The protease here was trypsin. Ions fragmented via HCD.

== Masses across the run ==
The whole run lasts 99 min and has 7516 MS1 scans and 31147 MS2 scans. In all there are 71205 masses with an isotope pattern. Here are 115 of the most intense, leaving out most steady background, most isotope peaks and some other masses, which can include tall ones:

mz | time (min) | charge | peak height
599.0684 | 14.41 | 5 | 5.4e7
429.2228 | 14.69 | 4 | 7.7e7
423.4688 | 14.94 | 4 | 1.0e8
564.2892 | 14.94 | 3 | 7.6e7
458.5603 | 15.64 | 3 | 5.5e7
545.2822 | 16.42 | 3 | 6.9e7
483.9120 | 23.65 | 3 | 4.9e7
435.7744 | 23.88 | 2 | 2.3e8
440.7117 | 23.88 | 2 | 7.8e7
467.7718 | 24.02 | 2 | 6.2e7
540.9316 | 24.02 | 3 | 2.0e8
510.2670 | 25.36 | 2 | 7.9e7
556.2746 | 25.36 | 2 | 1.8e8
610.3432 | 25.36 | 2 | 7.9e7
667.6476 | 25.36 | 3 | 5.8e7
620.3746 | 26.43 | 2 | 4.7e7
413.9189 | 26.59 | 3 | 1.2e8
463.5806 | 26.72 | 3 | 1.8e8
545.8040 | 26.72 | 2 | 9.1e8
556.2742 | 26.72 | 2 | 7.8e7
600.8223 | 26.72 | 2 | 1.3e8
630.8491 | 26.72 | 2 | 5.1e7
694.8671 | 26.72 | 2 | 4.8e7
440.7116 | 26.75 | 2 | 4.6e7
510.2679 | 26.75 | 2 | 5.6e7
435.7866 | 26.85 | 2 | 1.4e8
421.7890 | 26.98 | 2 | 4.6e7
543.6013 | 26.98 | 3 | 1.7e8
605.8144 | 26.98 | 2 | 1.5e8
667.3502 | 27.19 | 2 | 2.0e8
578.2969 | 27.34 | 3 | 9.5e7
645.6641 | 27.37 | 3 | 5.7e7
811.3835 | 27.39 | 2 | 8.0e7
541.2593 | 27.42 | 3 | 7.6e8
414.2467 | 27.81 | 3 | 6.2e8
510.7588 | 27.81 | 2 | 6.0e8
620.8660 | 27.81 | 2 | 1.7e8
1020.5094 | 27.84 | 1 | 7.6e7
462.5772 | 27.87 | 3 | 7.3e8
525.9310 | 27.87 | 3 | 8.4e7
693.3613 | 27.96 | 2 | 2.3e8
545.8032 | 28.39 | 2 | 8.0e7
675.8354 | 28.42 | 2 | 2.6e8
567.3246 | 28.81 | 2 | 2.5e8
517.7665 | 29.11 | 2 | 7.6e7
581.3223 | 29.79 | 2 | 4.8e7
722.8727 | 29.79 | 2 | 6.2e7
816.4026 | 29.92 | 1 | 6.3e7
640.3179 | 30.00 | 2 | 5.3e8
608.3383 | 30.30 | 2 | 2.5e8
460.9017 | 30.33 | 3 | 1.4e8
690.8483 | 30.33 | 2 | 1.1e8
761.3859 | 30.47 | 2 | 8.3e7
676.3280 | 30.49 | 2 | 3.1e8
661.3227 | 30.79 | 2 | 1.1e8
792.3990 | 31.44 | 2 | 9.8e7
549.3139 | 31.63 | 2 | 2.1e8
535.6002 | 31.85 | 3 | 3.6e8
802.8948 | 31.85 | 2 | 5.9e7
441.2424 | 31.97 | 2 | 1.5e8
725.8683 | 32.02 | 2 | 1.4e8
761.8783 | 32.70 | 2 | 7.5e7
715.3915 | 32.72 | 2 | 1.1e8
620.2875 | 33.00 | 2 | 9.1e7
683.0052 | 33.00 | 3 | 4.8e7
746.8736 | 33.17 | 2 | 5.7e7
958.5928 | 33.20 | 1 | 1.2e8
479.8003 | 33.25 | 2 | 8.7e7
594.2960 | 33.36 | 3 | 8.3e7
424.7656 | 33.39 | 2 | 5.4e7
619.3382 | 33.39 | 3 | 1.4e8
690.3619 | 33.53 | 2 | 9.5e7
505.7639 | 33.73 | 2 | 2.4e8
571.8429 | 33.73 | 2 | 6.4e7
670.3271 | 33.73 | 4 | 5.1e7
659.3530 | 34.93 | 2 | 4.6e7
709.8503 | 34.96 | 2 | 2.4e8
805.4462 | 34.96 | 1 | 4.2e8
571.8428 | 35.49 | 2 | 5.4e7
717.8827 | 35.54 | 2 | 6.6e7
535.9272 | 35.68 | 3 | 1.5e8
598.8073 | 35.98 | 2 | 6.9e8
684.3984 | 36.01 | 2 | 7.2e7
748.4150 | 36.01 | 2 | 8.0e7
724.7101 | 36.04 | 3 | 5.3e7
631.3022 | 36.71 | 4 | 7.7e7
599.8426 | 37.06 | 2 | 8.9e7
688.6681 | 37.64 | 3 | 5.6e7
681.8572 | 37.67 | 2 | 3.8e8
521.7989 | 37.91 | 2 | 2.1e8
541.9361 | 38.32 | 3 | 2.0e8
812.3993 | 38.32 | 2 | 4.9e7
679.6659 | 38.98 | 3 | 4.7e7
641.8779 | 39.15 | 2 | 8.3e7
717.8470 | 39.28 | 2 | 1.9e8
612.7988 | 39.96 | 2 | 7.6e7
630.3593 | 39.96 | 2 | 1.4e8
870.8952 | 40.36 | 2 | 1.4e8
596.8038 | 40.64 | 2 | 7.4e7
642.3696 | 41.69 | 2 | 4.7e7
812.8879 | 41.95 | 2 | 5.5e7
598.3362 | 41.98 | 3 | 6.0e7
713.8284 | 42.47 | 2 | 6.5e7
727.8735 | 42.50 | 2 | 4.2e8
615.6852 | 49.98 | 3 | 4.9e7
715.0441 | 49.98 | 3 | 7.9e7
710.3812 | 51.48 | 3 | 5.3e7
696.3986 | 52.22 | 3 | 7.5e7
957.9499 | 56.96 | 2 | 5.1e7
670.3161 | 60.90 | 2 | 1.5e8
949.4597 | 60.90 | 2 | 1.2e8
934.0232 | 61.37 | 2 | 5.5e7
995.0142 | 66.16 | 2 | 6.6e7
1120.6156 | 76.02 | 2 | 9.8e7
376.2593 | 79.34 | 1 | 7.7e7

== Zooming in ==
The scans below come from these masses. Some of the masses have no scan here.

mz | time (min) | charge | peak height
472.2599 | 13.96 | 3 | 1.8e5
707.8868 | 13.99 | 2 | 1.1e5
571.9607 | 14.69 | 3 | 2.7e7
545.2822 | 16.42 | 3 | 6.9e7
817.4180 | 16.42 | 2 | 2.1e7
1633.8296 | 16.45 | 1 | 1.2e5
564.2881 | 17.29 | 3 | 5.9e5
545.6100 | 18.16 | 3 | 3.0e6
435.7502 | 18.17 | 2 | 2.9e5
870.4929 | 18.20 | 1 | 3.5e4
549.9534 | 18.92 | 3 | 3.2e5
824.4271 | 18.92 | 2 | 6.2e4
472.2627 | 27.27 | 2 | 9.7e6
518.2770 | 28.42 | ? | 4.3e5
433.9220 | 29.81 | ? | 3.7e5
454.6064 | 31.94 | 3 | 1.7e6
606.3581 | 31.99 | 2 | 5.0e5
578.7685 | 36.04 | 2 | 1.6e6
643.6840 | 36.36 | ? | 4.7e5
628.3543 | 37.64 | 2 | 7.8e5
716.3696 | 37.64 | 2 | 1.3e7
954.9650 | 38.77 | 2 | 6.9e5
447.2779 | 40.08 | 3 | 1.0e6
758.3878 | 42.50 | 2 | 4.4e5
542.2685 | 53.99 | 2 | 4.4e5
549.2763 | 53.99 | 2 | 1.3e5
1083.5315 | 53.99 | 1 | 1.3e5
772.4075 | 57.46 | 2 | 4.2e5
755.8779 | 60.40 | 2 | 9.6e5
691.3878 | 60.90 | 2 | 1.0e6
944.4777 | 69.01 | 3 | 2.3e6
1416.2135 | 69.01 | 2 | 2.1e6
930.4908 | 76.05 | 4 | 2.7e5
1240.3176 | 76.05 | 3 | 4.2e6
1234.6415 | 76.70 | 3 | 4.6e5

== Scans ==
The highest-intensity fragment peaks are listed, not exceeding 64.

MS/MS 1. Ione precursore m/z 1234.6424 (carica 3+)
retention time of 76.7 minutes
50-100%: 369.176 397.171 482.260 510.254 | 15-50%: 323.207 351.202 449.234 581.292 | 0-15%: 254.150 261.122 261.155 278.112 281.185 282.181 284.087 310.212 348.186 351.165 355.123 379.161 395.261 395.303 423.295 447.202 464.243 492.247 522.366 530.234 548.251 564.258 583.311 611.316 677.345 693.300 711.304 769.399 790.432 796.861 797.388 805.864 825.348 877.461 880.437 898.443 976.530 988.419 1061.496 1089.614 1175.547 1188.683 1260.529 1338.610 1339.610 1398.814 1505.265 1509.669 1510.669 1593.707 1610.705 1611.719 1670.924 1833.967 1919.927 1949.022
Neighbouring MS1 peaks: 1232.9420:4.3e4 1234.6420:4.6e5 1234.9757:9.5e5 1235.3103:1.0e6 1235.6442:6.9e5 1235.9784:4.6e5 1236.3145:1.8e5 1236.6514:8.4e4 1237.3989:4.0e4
Assigned peaks: y2+ +NK = 261.155, y3+ +S = 348.186, y4+ +T = 449.234, y5+ +D = 564.258, y6+ +L = 677.345, y7+ +L = 790.432, y8+ +S = 877.461, y9+ +V = 976.530, y10+ +I = 1089.614, y11+ +V = 1188.683, y13+ +PL = 1398.814, y16+ +GNT = 1670.924, b3+ +[-17.0265]-QGD = 284.087, b4+ +L = 397.171, b5+ +I = 510.254, b6+ +A = 581.292, b4-H2O+ = 379.161, b5-H2O+ = 492.247, a4+ = 369.176, a5+ = 482.260, int. PGV = 254.150, int. PY = 261.122, int. YN = 278.112, int. AIP = 282.181, int. PLV = 310.212, int. PPGV = 351.202, int. IAIP = 395.261, int. PLVI = 423.295, int. PYW = 447.202, int. PLVIV = 522.366, int. PYWT = 548.251, int. PPGVPY = 611.316
Best hit: [-17.0265]-QGDLIAIPPGVPYWTYNYGNTPLVIVSLLDTSNK - 99%

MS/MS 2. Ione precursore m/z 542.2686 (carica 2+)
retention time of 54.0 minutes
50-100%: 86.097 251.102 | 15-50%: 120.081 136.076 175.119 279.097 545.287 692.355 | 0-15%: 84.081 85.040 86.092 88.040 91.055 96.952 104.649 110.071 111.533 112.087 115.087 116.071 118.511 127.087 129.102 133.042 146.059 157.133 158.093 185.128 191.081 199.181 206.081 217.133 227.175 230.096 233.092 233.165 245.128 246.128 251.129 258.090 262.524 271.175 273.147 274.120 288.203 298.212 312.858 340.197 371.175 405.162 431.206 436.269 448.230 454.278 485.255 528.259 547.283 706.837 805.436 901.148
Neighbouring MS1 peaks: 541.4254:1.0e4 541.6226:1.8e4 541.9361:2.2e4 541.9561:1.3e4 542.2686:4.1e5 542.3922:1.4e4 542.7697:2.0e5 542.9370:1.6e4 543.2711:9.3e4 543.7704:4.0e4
Assigned peaks: y1+ +R = 175.119, y2+ +L = 288.203, y3+ +C[+57.0215] = 448.230, y4+ +P = 545.287, y4++ = 273.147, y5+ +F = 692.355, y6+ +L = 805.436, b2+ +DY = 279.097, y1-NH3+ = 158.093, y2-NH3+ = 271.175, y3-NH3+ = 431.206, y4-NH3+ = 528.259, a1+ = 88.040, a2+ = 251.102, int. FP-CO = 217.133, int. PC[+57.0215]-CO = 230.096, int. FP = 245.128, int. C[+57.0215]L-CO = 246.128, int. PC[+57.0215] = 258.090, int. C[+57.0215]L = 274.120, int. PC[+57.0215]L = 371.175, int. FPC[+57.0215] = 405.162, imm. L/I = 86.097, imm. R-NH3 = 112.087, imm. F = 120.081, imm. C(cam) = 133.042, imm. Y = 136.076
Best hit: DYLFPC[+57.0215]LR - 90%; DYIFPC[+57.0215]LR - 5%

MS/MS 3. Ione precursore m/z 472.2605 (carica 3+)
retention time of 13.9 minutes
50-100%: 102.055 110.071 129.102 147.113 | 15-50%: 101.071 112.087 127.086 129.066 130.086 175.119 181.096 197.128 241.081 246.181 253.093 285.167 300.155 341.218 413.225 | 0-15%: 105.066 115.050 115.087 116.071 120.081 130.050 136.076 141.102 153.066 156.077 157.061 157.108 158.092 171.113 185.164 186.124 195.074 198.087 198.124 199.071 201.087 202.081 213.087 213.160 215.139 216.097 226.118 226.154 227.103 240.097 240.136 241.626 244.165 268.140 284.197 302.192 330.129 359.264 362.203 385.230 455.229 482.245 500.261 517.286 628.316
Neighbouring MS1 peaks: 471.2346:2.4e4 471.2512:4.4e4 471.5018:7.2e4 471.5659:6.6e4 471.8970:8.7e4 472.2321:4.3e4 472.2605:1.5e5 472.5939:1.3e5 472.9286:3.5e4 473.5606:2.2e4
Assigned peaks: y1+ +K = 147.113, y2+ +V = 246.181, y3+ +I = 359.264, b2+ +RQ = 285.167, b3+ +Q = 413.225, b4+ +S = 500.261, b5+ +Q = 628.316, y1-H2O+ = 129.102, y1-NH3+ = 130.086, b2-NH3+ = 268.140, b4-H2O+ = 482.245, b4-H2O++ = 241.626, a3+ = 385.230, int. AVI = 284.197, int. EAV = 300.155, int. EEA = 330.129, imm. Q = 101.071, imm. E = 102.055, imm. R-NH3 = 112.087
Best hit: RQQSQEEAVIVK - 99%

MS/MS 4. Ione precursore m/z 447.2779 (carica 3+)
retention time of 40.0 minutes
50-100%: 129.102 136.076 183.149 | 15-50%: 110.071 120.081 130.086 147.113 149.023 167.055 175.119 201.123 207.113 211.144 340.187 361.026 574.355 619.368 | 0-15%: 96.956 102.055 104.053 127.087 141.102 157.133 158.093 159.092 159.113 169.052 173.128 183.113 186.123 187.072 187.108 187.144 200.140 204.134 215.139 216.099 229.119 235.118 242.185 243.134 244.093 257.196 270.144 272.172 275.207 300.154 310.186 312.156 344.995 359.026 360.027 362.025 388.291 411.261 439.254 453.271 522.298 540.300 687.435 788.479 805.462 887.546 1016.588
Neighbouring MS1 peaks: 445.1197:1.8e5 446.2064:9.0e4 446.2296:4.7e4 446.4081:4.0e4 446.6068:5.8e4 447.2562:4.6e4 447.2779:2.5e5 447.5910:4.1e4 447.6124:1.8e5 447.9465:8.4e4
Assigned peaks: y1+ +K = 147.113, y2+ +K = 275.207, y3+ +L = 388.291, y5+ +GE = 574.355, y6+ +I = 687.435, y7+ +T = 788.479, y8+ +V = 887.546, y9+ +E = 1016.588, b2+ +LP = 211.144, b4+ +IE = 453.271, y1-H2O+ = 129.102, y1-NH3+ = 130.086, y2-H2O+ = 257.196, a2+ = 183.149, int. IGE = 300.154, int. PIE = 340.187, int. PIEV = 439.254, int. PIEVT = 540.300, imm. E = 102.055
Best hit: LPIEVTIGELKK - 80%; IPIEVTIGELKK - 15%

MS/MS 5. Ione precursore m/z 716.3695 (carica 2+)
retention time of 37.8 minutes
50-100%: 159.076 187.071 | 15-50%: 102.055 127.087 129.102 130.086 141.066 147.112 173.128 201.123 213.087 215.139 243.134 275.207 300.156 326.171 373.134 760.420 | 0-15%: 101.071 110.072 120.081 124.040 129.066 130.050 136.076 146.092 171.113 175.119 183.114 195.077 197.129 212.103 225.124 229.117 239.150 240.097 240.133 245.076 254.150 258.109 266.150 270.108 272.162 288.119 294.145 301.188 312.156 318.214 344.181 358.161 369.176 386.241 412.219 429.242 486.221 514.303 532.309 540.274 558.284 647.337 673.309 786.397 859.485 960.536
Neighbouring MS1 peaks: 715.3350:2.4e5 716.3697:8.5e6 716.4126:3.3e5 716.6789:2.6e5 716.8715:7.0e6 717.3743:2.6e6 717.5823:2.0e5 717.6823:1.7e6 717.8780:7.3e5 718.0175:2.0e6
Assigned peaks: none made
Best hit: no confident match

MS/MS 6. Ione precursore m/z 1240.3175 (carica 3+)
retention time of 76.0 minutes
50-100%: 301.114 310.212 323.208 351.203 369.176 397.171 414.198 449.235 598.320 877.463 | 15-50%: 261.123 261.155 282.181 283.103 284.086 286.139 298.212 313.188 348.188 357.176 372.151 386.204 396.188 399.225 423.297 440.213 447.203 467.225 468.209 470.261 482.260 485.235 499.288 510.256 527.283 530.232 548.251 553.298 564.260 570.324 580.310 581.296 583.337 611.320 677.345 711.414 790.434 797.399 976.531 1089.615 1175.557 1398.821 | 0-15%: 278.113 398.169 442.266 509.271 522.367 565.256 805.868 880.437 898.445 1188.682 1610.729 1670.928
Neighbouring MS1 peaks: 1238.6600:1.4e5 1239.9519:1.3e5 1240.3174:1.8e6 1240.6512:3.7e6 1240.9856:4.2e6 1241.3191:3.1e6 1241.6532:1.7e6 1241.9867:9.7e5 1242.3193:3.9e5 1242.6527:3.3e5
Against scan 1, this peptide measures about 17.03 Da heavier. Recurring here: that scan's y6+, y7+, y8+, y9+, y10+, y11+, y13+ and y16+. Moved by the same mass: that scan's b3+ to 301.114, b4+ to 414.198, b5+ to 527.283, b6+ to 598.320.
Assigned peaks: y2+ +NK = 261.155, y3+ +S = 348.188, y4+ +T = 449.235, y5+ +D = 564.260, y6+ +L = 677.345, y7+ +L = 790.434, y8+ +S = 877.463, y9+ +V = 976.531, y10+ +I = 1089.615, y11+ +V = 1188.682, y13+ +PL = 1398.821, y16+ +GNT = 1670.928, b3+ +QGD = 301.114, b4+ +L = 414.198, b5+ +I = 527.283, b6+ +A = 598.320, b3-H2O+ = 283.103, b3-NH3+ = 284.086, b4-H2O+ = 396.188, b4-NH3+ = 397.171, b5-H2O+ = 509.271, b5-NH3+ = 510.256, b6-H2O+ = 580.310, b6-NH3+ = 581.296, a4+ = 386.204, a5+ = 499.288, a6+ = 570.324, int. PY = 261.123, int. YN = 278.113, int. AIP = 282.181, int. GDL = 286.139, int. LIA = 298.212, int. PLV = 310.212, int. PPGV = 351.203, int. GDLI = 399.225, int. PLVI = 423.297, int. PYW = 447.203, int. PLVIV = 522.367, int. PYWT = 548.251, int. PPGVPY = 611.320
Best hit: QGDLIAIPPGVPYWTYNYGNTPLVIVSLLDTSNK - 99%

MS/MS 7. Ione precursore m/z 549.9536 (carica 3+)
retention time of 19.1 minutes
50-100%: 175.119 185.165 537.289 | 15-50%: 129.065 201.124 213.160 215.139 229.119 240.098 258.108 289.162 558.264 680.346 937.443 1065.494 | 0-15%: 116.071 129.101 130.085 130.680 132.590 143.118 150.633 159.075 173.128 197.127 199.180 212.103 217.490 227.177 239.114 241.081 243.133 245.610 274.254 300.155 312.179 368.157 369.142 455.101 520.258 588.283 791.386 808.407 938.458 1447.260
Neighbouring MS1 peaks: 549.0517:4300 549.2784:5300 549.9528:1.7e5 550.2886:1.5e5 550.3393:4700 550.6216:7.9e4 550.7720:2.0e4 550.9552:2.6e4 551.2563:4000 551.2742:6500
Assigned peaks: y1+ +R = 175.119, y2+ +H = 312.179, y4+ +PQ = 537.289, y5+ +E[+14.0157] = 680.346, y6+ +Q = 808.407, y7+ +E = 937.443, b2+ +VL = 213.160, y4-NH3+ = 520.258, y6-NH3+ = 791.386, y9-H2O++ = 588.283, a2+ = 185.165, int. LL-CO = 199.180, int. LE-CO = 215.139, int. LL = 227.177, int. EQ-H2O = 240.098, int. LE = 243.133, int. EQ = 258.108
Best hit: VLLEQQEQE[+14.0157]PQHR - 90%

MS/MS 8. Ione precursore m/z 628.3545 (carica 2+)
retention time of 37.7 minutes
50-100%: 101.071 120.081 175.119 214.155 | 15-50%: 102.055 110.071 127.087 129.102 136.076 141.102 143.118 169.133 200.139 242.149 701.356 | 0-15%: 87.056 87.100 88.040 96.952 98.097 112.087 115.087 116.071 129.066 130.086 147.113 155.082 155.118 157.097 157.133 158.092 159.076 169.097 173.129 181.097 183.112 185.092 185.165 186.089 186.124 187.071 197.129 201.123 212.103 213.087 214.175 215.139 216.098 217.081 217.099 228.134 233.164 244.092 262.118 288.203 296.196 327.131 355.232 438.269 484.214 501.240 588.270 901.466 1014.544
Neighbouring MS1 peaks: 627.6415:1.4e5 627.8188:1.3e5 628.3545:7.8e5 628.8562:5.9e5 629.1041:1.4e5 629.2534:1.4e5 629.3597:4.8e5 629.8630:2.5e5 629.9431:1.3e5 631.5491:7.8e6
Assigned peaks: y1+ +R = 175.119, y4+ +PND = 501.240, y5+ +S = 588.270, y6+ +L = 701.356, y8+ +TV = 901.466, y9+ +L = 1014.544, b1+ +[+57.0215]-A = 129.066, b2+ +I = 242.149, b3+ +L = 355.232, y1-NH3+ = 158.092, y4-NH3+ = 484.214, b4-H2O+ = 438.269, a1+ = 101.071, a2+ = 214.155, int. PND = 327.131, imm. N = 87.056, imm. D = 88.040, imm. R-NH3 = 112.087
Best hit: [+57.0215]-AILTVLSPNDR - 85%; another sequence or form - 15%

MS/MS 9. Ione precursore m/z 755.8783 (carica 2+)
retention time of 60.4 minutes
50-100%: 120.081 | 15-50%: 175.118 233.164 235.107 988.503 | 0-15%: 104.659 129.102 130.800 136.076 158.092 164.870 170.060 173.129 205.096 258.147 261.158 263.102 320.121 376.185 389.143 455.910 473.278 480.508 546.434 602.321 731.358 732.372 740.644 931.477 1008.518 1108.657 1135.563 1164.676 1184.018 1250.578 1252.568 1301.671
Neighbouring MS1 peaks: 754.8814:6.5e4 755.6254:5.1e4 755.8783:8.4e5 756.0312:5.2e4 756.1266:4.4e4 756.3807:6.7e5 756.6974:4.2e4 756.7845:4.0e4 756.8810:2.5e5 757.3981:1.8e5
Assigned peaks: y10+ = 931.477, y11+ +G = 988.503, y12+ +F = 1135.563, y13+ +D = 1250.578, b2+ +FL = 261.158, b3+ +D = 376.185, y1-H2O+ = 129.102, a2+ = 233.164, int. FG = 205.096, int. DF-CO = 235.107, int. DF = 263.102, int. DFG = 320.121, imm. F = 120.081
Best hit: FLDFGSSAPSVAANK - 65%; IFDFDELGVTAGAR - 5%; another sequence or form - 30%

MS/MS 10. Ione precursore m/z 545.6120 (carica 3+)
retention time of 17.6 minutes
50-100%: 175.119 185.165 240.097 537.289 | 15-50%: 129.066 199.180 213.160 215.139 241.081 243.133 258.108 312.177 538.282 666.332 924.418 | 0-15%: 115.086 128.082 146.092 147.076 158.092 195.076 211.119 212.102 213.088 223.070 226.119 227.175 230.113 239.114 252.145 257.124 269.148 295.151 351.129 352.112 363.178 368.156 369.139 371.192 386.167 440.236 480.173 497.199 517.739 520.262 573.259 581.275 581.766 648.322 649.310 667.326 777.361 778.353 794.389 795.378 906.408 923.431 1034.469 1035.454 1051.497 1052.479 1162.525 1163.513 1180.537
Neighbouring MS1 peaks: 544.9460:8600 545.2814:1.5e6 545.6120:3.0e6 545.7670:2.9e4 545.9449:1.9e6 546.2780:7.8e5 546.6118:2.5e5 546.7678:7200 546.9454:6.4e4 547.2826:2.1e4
Compared with scan 7, this peptide measures about 13.02 Da lighter. The peaks in common include scan 7's b2+, y1+, y2+ and y4+. Shifted by that mass: that scan's y6+ to 795.378, y7+ to 924.418.
Assigned peaks: y1+ +R = 175.119, y2+ +H = 312.177, y3+ +Q = 440.236, y4+ +P = 537.289, y4++ = 269.148, y5+ +E = 666.332, y6+ +Q[+0.9840] = 795.378, y7+ +E = 924.418, y8+ +Q = 1052.479, y9+ +Q = 1180.537, b2+ +VL = 213.160, y1-NH3+ = 158.092, y2-NH3+ = 295.151, y4-NH3+ = 520.262, y5-H2O+ = 648.322, y5-NH3+ = 649.310, y6-H2O+ = 777.361, y6-NH3+ = 778.353, y7-H2O+ = 906.408, y8-H2O+ = 1034.469, y8-NH3+ = 1035.454, y8-H2O++ = 517.739, y9-H2O+ = 1162.525, y9-NH3+ = 1163.513, y9-H2O++ = 581.766, a2+ = 185.165, int. LL-CO = 199.180, int. LE-CO = 215.139, int. PQ = 226.119, int. LL = 227.175, int. EQ-CO = 230.113, int. EQ-H2O = 240.097, int. LE = 243.133, int. QQ = 257.124, int. EQ = 258.108, int. PQH = 363.178, int. EQQ-H2O = 368.156, int. LEQ = 371.192, int. EQQ = 386.167
Best hit: VLLEQQEQ[+0.9840]EPQHR - 90%

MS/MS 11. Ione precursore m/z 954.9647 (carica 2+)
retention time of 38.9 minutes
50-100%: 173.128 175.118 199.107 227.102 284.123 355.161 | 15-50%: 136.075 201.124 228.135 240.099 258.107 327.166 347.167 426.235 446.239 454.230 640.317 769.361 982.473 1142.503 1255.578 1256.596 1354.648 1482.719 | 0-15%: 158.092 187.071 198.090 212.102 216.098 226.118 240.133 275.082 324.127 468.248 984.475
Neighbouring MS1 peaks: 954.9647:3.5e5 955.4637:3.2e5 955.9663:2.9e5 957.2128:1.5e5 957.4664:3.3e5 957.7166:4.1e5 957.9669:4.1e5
Assigned peaks: y1+ +R = 175.118, y3+ +GD = 347.167, y4+ +V = 446.239, y6+ +GH = 640.317, y7+ +E = 769.361, y9+ +NV = 982.473, y10+ +C[+57.0215] = 1142.503, y11+ +I = 1255.578, y12+ +V = 1354.648, y14+ +GA = 1482.719, b2+ +SI = 201.124, y1-NH3+ = 158.092, a2+ = 173.128, int. EG = 187.071, int. PE-CO = 199.107, int. PE = 227.102, int. GAV = 228.135, int. EGA-H2O = 240.099, int. EGA = 258.107, int. C[+57.0215]N = 275.082, int. PEG = 284.123, int. PEGA = 355.161, int. PEGAV = 454.230
Best hit: SIPEGAVIC[+57.0215]NVEGHVGDR - 99%

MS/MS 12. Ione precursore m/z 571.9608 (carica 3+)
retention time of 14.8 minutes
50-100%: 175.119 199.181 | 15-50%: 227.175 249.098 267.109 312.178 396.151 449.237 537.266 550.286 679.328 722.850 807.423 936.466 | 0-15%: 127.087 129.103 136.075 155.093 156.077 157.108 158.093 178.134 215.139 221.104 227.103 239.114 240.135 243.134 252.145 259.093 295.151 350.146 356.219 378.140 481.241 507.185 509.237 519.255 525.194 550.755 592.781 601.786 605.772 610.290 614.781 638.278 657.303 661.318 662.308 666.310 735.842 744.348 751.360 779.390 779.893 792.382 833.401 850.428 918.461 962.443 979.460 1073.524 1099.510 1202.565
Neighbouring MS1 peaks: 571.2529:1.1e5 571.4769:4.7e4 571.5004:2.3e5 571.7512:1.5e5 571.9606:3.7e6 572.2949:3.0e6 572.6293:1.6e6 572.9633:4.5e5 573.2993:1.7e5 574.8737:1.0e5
Assigned peaks: y1+ +R = 175.119, y2+ +H = 312.178, y3+ +H = 449.237, y4+ +T = 550.286, y5+ +E = 679.328, y6+ +K = 807.423, y7+ +E = 936.466, y8+ +H = 1073.524, y8++ = 537.266, y11++ +LE[+57.0215]D = 744.348, b2+ +IL = 227.175, y1-H2O+ = 157.108, y1-NH3+ = 158.093, y2-NH3+ = 295.151, y5-H2O+ = 661.318, y7-H2O+ = 918.461, y11-NH3++ = 735.842, y12-NH3++ = 792.382, a2+ = 199.181, int. TH-H2O = 221.104, int. TH = 239.114, int. HE-H2O = 249.098, int. HE = 267.109
Best hit: ILLE[+57.0215]DHEKETHHR - 45%; ILLED[+57.0215]HEKETHHR - 25%; another sequence or form - 30%

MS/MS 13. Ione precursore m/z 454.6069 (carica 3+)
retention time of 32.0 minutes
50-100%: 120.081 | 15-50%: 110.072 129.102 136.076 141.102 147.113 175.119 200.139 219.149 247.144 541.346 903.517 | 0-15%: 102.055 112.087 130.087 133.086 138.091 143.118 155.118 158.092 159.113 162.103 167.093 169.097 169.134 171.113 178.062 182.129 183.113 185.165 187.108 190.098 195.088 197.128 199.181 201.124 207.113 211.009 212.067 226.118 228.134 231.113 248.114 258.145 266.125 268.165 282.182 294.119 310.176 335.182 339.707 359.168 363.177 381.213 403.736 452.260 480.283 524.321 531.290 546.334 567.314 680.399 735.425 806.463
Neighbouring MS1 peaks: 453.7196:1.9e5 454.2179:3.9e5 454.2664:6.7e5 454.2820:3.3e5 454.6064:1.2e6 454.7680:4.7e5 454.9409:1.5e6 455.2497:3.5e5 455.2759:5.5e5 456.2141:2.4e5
Assigned peaks: y1+ +R = 175.119, y5+ = 541.346, y6++ +H = 339.707, y7+ +G = 735.425, y8+ +A = 806.463, y8++ = 403.736, y9+ +P = 903.517, y9++ = 452.260, b2+ +VF = 247.144, y1-NH3+ = 158.092, y5-NH3+ = 524.321, a2+ = 219.149, int. PA-CO = 141.102, int. VA-CO = 143.118, int. GH-CO = 167.093, int. PA = 169.097, int. PV-CO = 169.134, int. VA = 171.113, int. GH = 195.088, int. PV = 197.128, int. PAG = 226.118, int. AGH = 266.125, int. PVA = 268.165, int. IPA = 282.182, int. PAGH = 363.177, imm. H = 110.072, imm. R-NH3 = 112.087, imm. F = 120.081
Best hit: VFVIPAGHPVAVR - 99%

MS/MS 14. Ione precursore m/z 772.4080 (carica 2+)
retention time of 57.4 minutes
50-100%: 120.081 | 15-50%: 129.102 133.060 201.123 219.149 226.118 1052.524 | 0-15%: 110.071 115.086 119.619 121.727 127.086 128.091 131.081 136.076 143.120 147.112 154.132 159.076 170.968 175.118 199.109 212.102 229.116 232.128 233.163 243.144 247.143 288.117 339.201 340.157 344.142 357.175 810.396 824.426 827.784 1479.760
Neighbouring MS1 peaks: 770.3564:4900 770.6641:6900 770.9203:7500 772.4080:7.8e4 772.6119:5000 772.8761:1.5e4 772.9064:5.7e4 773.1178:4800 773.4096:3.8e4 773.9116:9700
Assigned peaks: y1+ +N = 133.060, y2+ +V = 232.128, b2+ +KN = 243.144, b7+ = 824.426, b9+ +LD = 1052.524, b2-NH3+ = 226.118, int. DL-CO = 201.123, int. NP = 212.102, int. FV-CO = 219.149, int. DL = 229.116, int. FV = 247.143, int. PQL = 339.201, int. DLD = 344.142, int. LQD = 357.175, imm. F = 120.081
Best hit: KNPQLQDLDIFVN - 90%

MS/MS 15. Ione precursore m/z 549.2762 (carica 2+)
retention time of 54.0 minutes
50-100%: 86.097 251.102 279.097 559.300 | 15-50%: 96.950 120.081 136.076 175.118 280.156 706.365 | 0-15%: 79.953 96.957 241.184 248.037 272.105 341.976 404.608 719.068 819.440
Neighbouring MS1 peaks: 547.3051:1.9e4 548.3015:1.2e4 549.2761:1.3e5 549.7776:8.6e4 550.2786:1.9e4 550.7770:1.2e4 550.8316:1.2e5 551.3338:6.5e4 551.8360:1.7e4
Against scan 2, the neutral mass is about 14.02 Da heavier. Recurring here: that scan's b2+ and y1+. Shifted by that mass, divided by the ion's charge: that scan's y4+ to 559.300, y4++ to 280.156, y5+ to 706.365, y6+ to 819.440.
Assigned peaks: y1+ +R = 175.118, y4+ +PC[+71.0371]L = 559.300, y4++ = 280.156, y5+ +F = 706.365, y6+ +L = 819.440, b2+ +DY = 279.097, a2+ = 251.102, int. PC[+71.0371] = 272.105, imm. L/I = 86.097, imm. F = 120.081, imm. Y = 136.076
Best hit: DYLFPC[+71.0371]LR - 65%; DYIFPC[+71.0371]LR - 5%; another sequence or form - 30%

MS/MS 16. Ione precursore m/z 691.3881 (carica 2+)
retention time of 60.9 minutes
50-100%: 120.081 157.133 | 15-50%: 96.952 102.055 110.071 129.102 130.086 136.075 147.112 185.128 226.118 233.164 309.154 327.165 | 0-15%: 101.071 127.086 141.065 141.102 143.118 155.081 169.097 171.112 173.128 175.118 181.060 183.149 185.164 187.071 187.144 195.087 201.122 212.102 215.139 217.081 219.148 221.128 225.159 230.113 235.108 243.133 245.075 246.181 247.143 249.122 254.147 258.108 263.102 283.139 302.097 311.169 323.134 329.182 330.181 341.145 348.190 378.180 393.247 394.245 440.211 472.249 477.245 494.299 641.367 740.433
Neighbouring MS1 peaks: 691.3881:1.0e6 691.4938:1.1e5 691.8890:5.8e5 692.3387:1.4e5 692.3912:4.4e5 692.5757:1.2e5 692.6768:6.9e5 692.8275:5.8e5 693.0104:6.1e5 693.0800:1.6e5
Assigned peaks: y1+ +K = 147.112, y2+ +V = 246.181, y3+ +F = 393.247, y4+ +T = 494.299, y5+ +F = 641.367, y6+ +V = 740.433, b2+ +AL = 185.128, y1-H2O+ = 129.102, y1-NH3+ = 130.086, a2+ = 157.133, int. GAT-H2O = 212.102, int. GAT = 230.113, int. EGA = 258.108, int. GATV = 329.182, int. VFT-H2O = 330.181, int. VFT = 348.190, imm. E = 102.055, imm. F = 120.081
Best hit: ALEGATVVFTFVK - 99%

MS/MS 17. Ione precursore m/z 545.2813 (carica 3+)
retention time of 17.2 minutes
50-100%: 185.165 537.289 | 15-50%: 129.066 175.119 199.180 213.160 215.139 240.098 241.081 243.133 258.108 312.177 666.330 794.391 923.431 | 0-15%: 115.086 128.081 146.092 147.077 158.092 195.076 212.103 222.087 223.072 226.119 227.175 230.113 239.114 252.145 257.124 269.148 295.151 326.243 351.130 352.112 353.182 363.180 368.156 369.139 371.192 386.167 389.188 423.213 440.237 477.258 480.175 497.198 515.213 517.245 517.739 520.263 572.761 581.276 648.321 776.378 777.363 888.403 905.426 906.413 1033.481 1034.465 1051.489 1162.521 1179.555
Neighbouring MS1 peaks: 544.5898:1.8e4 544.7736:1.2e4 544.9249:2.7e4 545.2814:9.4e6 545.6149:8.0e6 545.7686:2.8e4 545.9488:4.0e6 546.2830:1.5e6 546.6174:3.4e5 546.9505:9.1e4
Compared with scan 10, this peptide measures about 0.99 Da lighter. The peaks in common include scan 10's b2+, y1+, y2+, y3+, y4+, y4++ and y5+. Shifted by that mass: that scan's y6+ to 794.391, y7+ to 923.431, y8+ to 1051.489, y9+ to 1179.555.
Assigned peaks: y1+ +R = 175.119, y2+ +H = 312.177, y3+ +Q = 440.237, y4+ +P = 537.289, y4++ = 269.148, y5+ +E = 666.330, y6+ +Q = 794.391, y7+ +E = 923.431, y8+ +Q = 1051.489, y9+ +Q = 1179.555, b2+ +VL = 213.160, b3+ +L = 326.243, y1-NH3+ = 158.092, y2-NH3+ = 295.151, y3-NH3+ = 423.213, y4-NH3+ = 520.263, y5-H2O+ = 648.321, y6-H2O+ = 776.378, y6-NH3+ = 777.363, y6-NH3++ = 389.188, y7-H2O+ = 905.426, y7-NH3+ = 906.413, y8-H2O+ = 1033.481, y8-NH3+ = 1034.465, y8-H2O++ = 517.245, y8-NH3++ = 517.739, y9-NH3+ = 1162.521, y9-H2O++ = 581.276, a2+ = 185.165, int. LL-CO = 199.180, int. LE-CO = 215.139, int. PQ = 226.119, int. LL = 227.175, int. EQ-CO = 230.113, int. EQ-H2O = 240.098, int. LE = 243.133, int. QQ = 257.124, int. EQ = 258.108, int. LEQ-H2O = 353.182, int. PQH = 363.180, int. EQQ-H2O = 368.156, int. LEQ = 371.192, int. EQQ = 386.167, int. EQQE = 515.213
Best hit: VLLEQQEQEPQHR - 99%

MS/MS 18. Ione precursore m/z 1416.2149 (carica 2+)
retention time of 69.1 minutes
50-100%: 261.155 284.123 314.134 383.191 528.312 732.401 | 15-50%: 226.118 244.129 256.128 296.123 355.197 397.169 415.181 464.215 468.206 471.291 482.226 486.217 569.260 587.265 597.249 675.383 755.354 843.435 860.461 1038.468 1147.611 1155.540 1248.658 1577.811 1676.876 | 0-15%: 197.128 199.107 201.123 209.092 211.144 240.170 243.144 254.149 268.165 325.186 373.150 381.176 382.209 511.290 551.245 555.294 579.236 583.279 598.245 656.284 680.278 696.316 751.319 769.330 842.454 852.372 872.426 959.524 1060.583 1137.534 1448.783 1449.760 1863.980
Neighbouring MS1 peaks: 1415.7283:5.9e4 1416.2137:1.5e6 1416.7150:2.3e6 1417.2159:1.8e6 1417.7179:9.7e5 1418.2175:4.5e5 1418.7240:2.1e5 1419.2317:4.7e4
Assigned peaks: y2+ +NK = 261.155, y4+ +PI = 471.291, y5+ +G = 528.312, y6+ +F = 675.383, y7+ +G = 732.401, y8+ +Q = 860.461, y9+ +V = 959.524, y10+ +T = 1060.583, y11+ +S = 1147.611, y12+ +T = 1248.658, y14+ +TV = 1448.783, y15+ +E = 1577.811, y16+ +V = 1676.876, b2+ +VP = 197.128, b3+ +G = 254.149, b4+ +E = 383.191, b7+ +PTD = 696.316, b12+ = 1155.540, y2-H2O+ = 243.144, y2-NH3+ = 244.129, y5-NH3+ = 511.290, y8-NH3+ = 843.435, b11-H2O+ = 1038.468, b12-H2O+ = 1137.534, a4+ = 355.197, int. PT = 199.107, int. TV = 201.123, int. PI = 211.144, int. GPI = 268.165, int. PGE = 284.123, int. PTD-H2O = 296.123, int. PTD = 314.134, int. PIN = 325.186, int. PGEP = 381.176, int. GPIN = 382.209, int. PTDT = 415.181, int. PGEPT = 482.226, int. PTDTA = 486.217, int. PTDTAT = 587.265, int. PGEPTD = 597.249
Best hit: VPGEPTDTATSVVETVTSTVQGFGPINK - 99%

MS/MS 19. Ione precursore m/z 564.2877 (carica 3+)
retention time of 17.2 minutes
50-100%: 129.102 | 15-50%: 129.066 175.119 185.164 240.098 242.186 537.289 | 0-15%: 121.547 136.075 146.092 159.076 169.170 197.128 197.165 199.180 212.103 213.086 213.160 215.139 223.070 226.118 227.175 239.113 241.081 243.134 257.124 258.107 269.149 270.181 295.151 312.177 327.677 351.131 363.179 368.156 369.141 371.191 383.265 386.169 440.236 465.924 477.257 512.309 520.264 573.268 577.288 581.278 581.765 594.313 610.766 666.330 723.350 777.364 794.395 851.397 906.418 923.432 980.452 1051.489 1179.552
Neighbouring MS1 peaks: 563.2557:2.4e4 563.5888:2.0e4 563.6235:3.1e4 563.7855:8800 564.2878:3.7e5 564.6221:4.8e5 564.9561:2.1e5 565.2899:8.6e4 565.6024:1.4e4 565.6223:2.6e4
Against scan 17, the neutral mass is about 57.02 Da heavier. The peaks in common include that scan's y3+, y4+, y4++, y5+, y6+, y7+, y8+ and y9+. Shifted by that mass: scan 17's b2+ to 270.181, b3+ to 383.265.
Assigned peaks: y1+ +R = 175.119, y2+ +H = 312.177, y3+ +Q = 440.236, y4+ +P = 537.289, y4++ = 269.149, y5+ +E = 666.330, y6+ +Q = 794.395, y7+ +E = 923.432, y8+ +Q = 1051.489, y9+ +Q = 1179.552, b2+ +[+57.0215]-VL = 270.181, b3+ +L = 383.265, b4+ +E = 512.309, y2-NH3+ = 295.151, y4-NH3+ = 520.264, y6-NH3+ = 777.364, y9-H2O++ = 581.278, y9-NH3++ = 581.765, a1+ = 129.102, a2+ = 242.186, int. LL-CO = 199.180, int. LE-CO = 215.139, int. PQ = 226.118, int. LL = 227.175, int. EQ-H2O = 240.098, int. LE = 243.134, int. QQ = 257.124, int. EQ = 258.107, int. PQH = 363.179, int. EQQ-H2O = 368.156, int. LEQ = 371.191, int. EQQ = 386.169
Best hit: [+57.0215]-VLLEQQEQEPQHR - 65%; another sequence or form - 35%

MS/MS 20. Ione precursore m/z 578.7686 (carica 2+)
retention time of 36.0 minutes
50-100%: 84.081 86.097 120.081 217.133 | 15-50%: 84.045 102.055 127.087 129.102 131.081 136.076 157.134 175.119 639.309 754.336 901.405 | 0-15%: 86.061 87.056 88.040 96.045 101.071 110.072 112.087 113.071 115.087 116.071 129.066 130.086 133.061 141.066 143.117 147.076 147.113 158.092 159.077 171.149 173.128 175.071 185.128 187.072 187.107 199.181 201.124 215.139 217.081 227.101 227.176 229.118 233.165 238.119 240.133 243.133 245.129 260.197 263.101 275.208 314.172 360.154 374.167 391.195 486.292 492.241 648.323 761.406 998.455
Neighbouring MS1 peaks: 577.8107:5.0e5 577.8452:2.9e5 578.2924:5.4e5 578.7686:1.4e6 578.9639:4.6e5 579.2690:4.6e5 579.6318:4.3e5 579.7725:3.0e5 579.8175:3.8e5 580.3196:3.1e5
Assigned peaks: y1+ +R = 175.119, y3+ +SE = 391.195, y4+ +T = 492.241, y5+ +F = 639.309, y6+ +D = 754.336, y7+ +F = 901.405, y8+ +P = 998.455, b2+ +GT = 159.077, y1-NH3+ = 158.092, y3-NH3+ = 374.167, b2-H2O+ = 141.066, b3-H2O+ = 238.119, a2+ = 131.081, int. PFD = 360.154, imm. E-H2O = 84.045, imm. D = 88.040, imm. E = 102.055, imm. R-NH3 = 112.087, imm. F = 120.081
Best hit: GTPFDFTSER - 99%

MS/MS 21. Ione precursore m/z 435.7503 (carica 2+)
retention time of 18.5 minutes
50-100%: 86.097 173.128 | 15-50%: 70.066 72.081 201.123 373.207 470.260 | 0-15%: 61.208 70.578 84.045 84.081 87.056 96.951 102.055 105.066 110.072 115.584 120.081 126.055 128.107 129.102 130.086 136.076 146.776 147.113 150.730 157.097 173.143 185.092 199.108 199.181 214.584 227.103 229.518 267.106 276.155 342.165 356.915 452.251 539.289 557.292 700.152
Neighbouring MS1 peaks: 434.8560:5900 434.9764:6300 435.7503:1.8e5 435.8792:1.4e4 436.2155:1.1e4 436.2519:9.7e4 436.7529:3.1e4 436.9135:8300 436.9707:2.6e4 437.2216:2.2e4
Assigned peaks: y1+ +K = 147.113, y2+ +E = 276.155, y3+ +P = 373.207, y4+ +P = 470.260, y5+ +S = 557.292, b2+ +TV = 201.123, y1-H2O+ = 129.102, y1-NH3+ = 130.086, y4-H2O+ = 452.251, a2+ = 173.128, int. SP-CO = 157.097, int. SP = 185.092, int. PE-CO = 199.108, int. PE = 227.103, imm. P = 70.066, imm. V = 72.081, imm. E-H2O = 84.045, imm. K-NH3 = 84.081, imm. L/I = 86.097, imm. E = 102.055
Best hit: TVLSPPEK - 99%

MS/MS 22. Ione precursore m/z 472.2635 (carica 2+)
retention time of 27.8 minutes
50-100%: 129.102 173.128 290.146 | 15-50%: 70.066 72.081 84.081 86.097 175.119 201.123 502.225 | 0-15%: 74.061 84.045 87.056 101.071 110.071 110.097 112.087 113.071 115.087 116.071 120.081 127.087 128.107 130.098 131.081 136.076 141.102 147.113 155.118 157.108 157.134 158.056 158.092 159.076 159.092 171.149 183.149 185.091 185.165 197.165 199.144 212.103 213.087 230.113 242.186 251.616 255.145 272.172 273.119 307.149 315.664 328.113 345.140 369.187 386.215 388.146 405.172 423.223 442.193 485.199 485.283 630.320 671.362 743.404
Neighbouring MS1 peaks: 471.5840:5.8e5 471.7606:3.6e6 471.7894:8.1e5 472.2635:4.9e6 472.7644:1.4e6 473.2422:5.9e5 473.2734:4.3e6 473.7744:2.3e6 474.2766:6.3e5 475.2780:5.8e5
Assigned peaks: y1+ +R = 175.119, y2+ +D = 290.146, y3+ +D = 405.172, y4+ +P = 502.225, y4++ = 251.616, y5+ +K = 630.320, y5++ = 315.664, y6+ +L = 743.404, b2+ +TV = 201.123, y1-H2O+ = 157.108, y1-NH3+ = 158.092, y2-NH3+ = 273.119, y3-NH3+ = 388.146, y4-NH3+ = 485.199, y5-NH3++ = 307.149, a1+ = 74.061, a2+ = 173.128, int. PD-CO = 185.091, int. PD = 213.087, int. LK = 242.186, int. PDD = 328.113, imm. P = 70.066, imm. V = 72.081, imm. K-NH3 = 84.081, imm. L/I = 86.097, imm. R-NH3 = 112.087
Best hit: TVLKPDDR - 99%

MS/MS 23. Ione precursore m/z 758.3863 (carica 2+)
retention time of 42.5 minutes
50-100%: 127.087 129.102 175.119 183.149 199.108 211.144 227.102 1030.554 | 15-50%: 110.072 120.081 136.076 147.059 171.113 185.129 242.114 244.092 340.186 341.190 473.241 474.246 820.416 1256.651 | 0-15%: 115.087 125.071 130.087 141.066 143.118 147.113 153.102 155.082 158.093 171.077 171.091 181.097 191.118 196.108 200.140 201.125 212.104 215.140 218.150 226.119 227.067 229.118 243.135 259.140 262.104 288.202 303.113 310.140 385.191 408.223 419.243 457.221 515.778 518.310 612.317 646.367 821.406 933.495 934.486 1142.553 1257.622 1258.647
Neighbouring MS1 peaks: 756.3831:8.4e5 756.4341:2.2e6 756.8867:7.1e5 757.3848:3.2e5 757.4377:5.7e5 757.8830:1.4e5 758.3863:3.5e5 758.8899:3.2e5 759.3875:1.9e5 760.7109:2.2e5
Assigned peaks: y1+ +R = 175.119, y2+ +L = 288.202, y3+ +M = 419.243, y4+ +V = 518.310, y5+ +Q = 646.367, y6+ +C[+71.0371] = 820.416, y7+ +L = 933.495, y8+ +P = 1030.554, y8++ = 515.778, y10+ +PE = 1256.651, y1-NH3+ = 158.093, y9-NH3+ = 1142.553, b2-H2O+ = 141.066, b3-H2O+ = 242.114, int. EPL = 340.186, int. PLC[+71.0371] = 385.191, int. PLC[+71.0371]QV = 612.317
Best hit: ASTPEPLC[+71.0371]QVMLR - 90%

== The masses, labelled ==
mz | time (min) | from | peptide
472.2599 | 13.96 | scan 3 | RQQSQEEAVIVK
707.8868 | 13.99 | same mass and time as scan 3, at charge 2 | RQQSQEEAVIVK
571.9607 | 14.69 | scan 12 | ILLE[+57.0215]DHEKETHHR (only a guess)
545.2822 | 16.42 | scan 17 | VLLEQQEQEPQHR
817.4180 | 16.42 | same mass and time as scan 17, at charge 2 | VLLEQQEQEPQHR
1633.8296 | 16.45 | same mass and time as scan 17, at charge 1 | VLLEQQEQEPQHR
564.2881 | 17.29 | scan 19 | [+57.0215]-VLLEQQEQEPQHR (uncertain)
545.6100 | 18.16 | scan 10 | VLLEQQEQ[+0.9840]EPQHR
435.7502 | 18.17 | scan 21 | TVLSPPEK
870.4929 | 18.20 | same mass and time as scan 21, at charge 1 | TVLSPPEK
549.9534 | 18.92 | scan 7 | VLLEQQEQE[+14.0157]PQHR
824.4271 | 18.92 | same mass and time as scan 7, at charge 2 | VLLEQQEQE[+14.0157]PQHR
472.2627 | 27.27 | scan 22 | TVLKPDDR
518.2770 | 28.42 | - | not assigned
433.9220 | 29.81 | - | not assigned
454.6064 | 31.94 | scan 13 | VFVIPAGHPVAVR
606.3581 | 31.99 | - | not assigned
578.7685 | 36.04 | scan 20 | GTPFDFTSER
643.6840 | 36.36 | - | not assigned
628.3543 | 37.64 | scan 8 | [+57.0215]-AILTVLSPNDR
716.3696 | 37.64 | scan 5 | not assigned
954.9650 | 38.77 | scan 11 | SIPEGAVIC[+57.0215]NVEGHVGDR
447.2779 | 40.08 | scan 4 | LPIEVTIGELKK (I or L uncertain)
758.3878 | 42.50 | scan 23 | ASTPEPLC[+71.0371]QVMLR
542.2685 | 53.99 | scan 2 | DYLFPC[+57.0215]LR
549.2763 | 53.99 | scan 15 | DYLFPC[+71.0371]LR (uncertain)
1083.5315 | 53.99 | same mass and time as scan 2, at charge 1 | DYLFPC[+57.0215]LR
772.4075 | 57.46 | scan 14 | KNPQLQDLDIFVN
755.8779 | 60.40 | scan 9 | FLDFGSSAPSVAANK (uncertain)
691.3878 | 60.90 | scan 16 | ALEGATVVFTFVK
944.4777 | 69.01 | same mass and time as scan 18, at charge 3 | VPGEPTDTATSVVETVTSTVQGFGPINK
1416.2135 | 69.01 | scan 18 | VPGEPTDTATSVVETVTSTVQGFGPINK
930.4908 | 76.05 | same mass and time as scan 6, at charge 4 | QGDLIAIPPGVPYWTYNYGNTPLVIVSLLDTSNK
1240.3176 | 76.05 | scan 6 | QGDLIAIPPGVPYWTYNYGNTPLVIVSLLDTSNK
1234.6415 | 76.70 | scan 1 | [-17.0265]-QGDLIAIPPGVPYWTYNYGNTPLVIVSLLDTSNK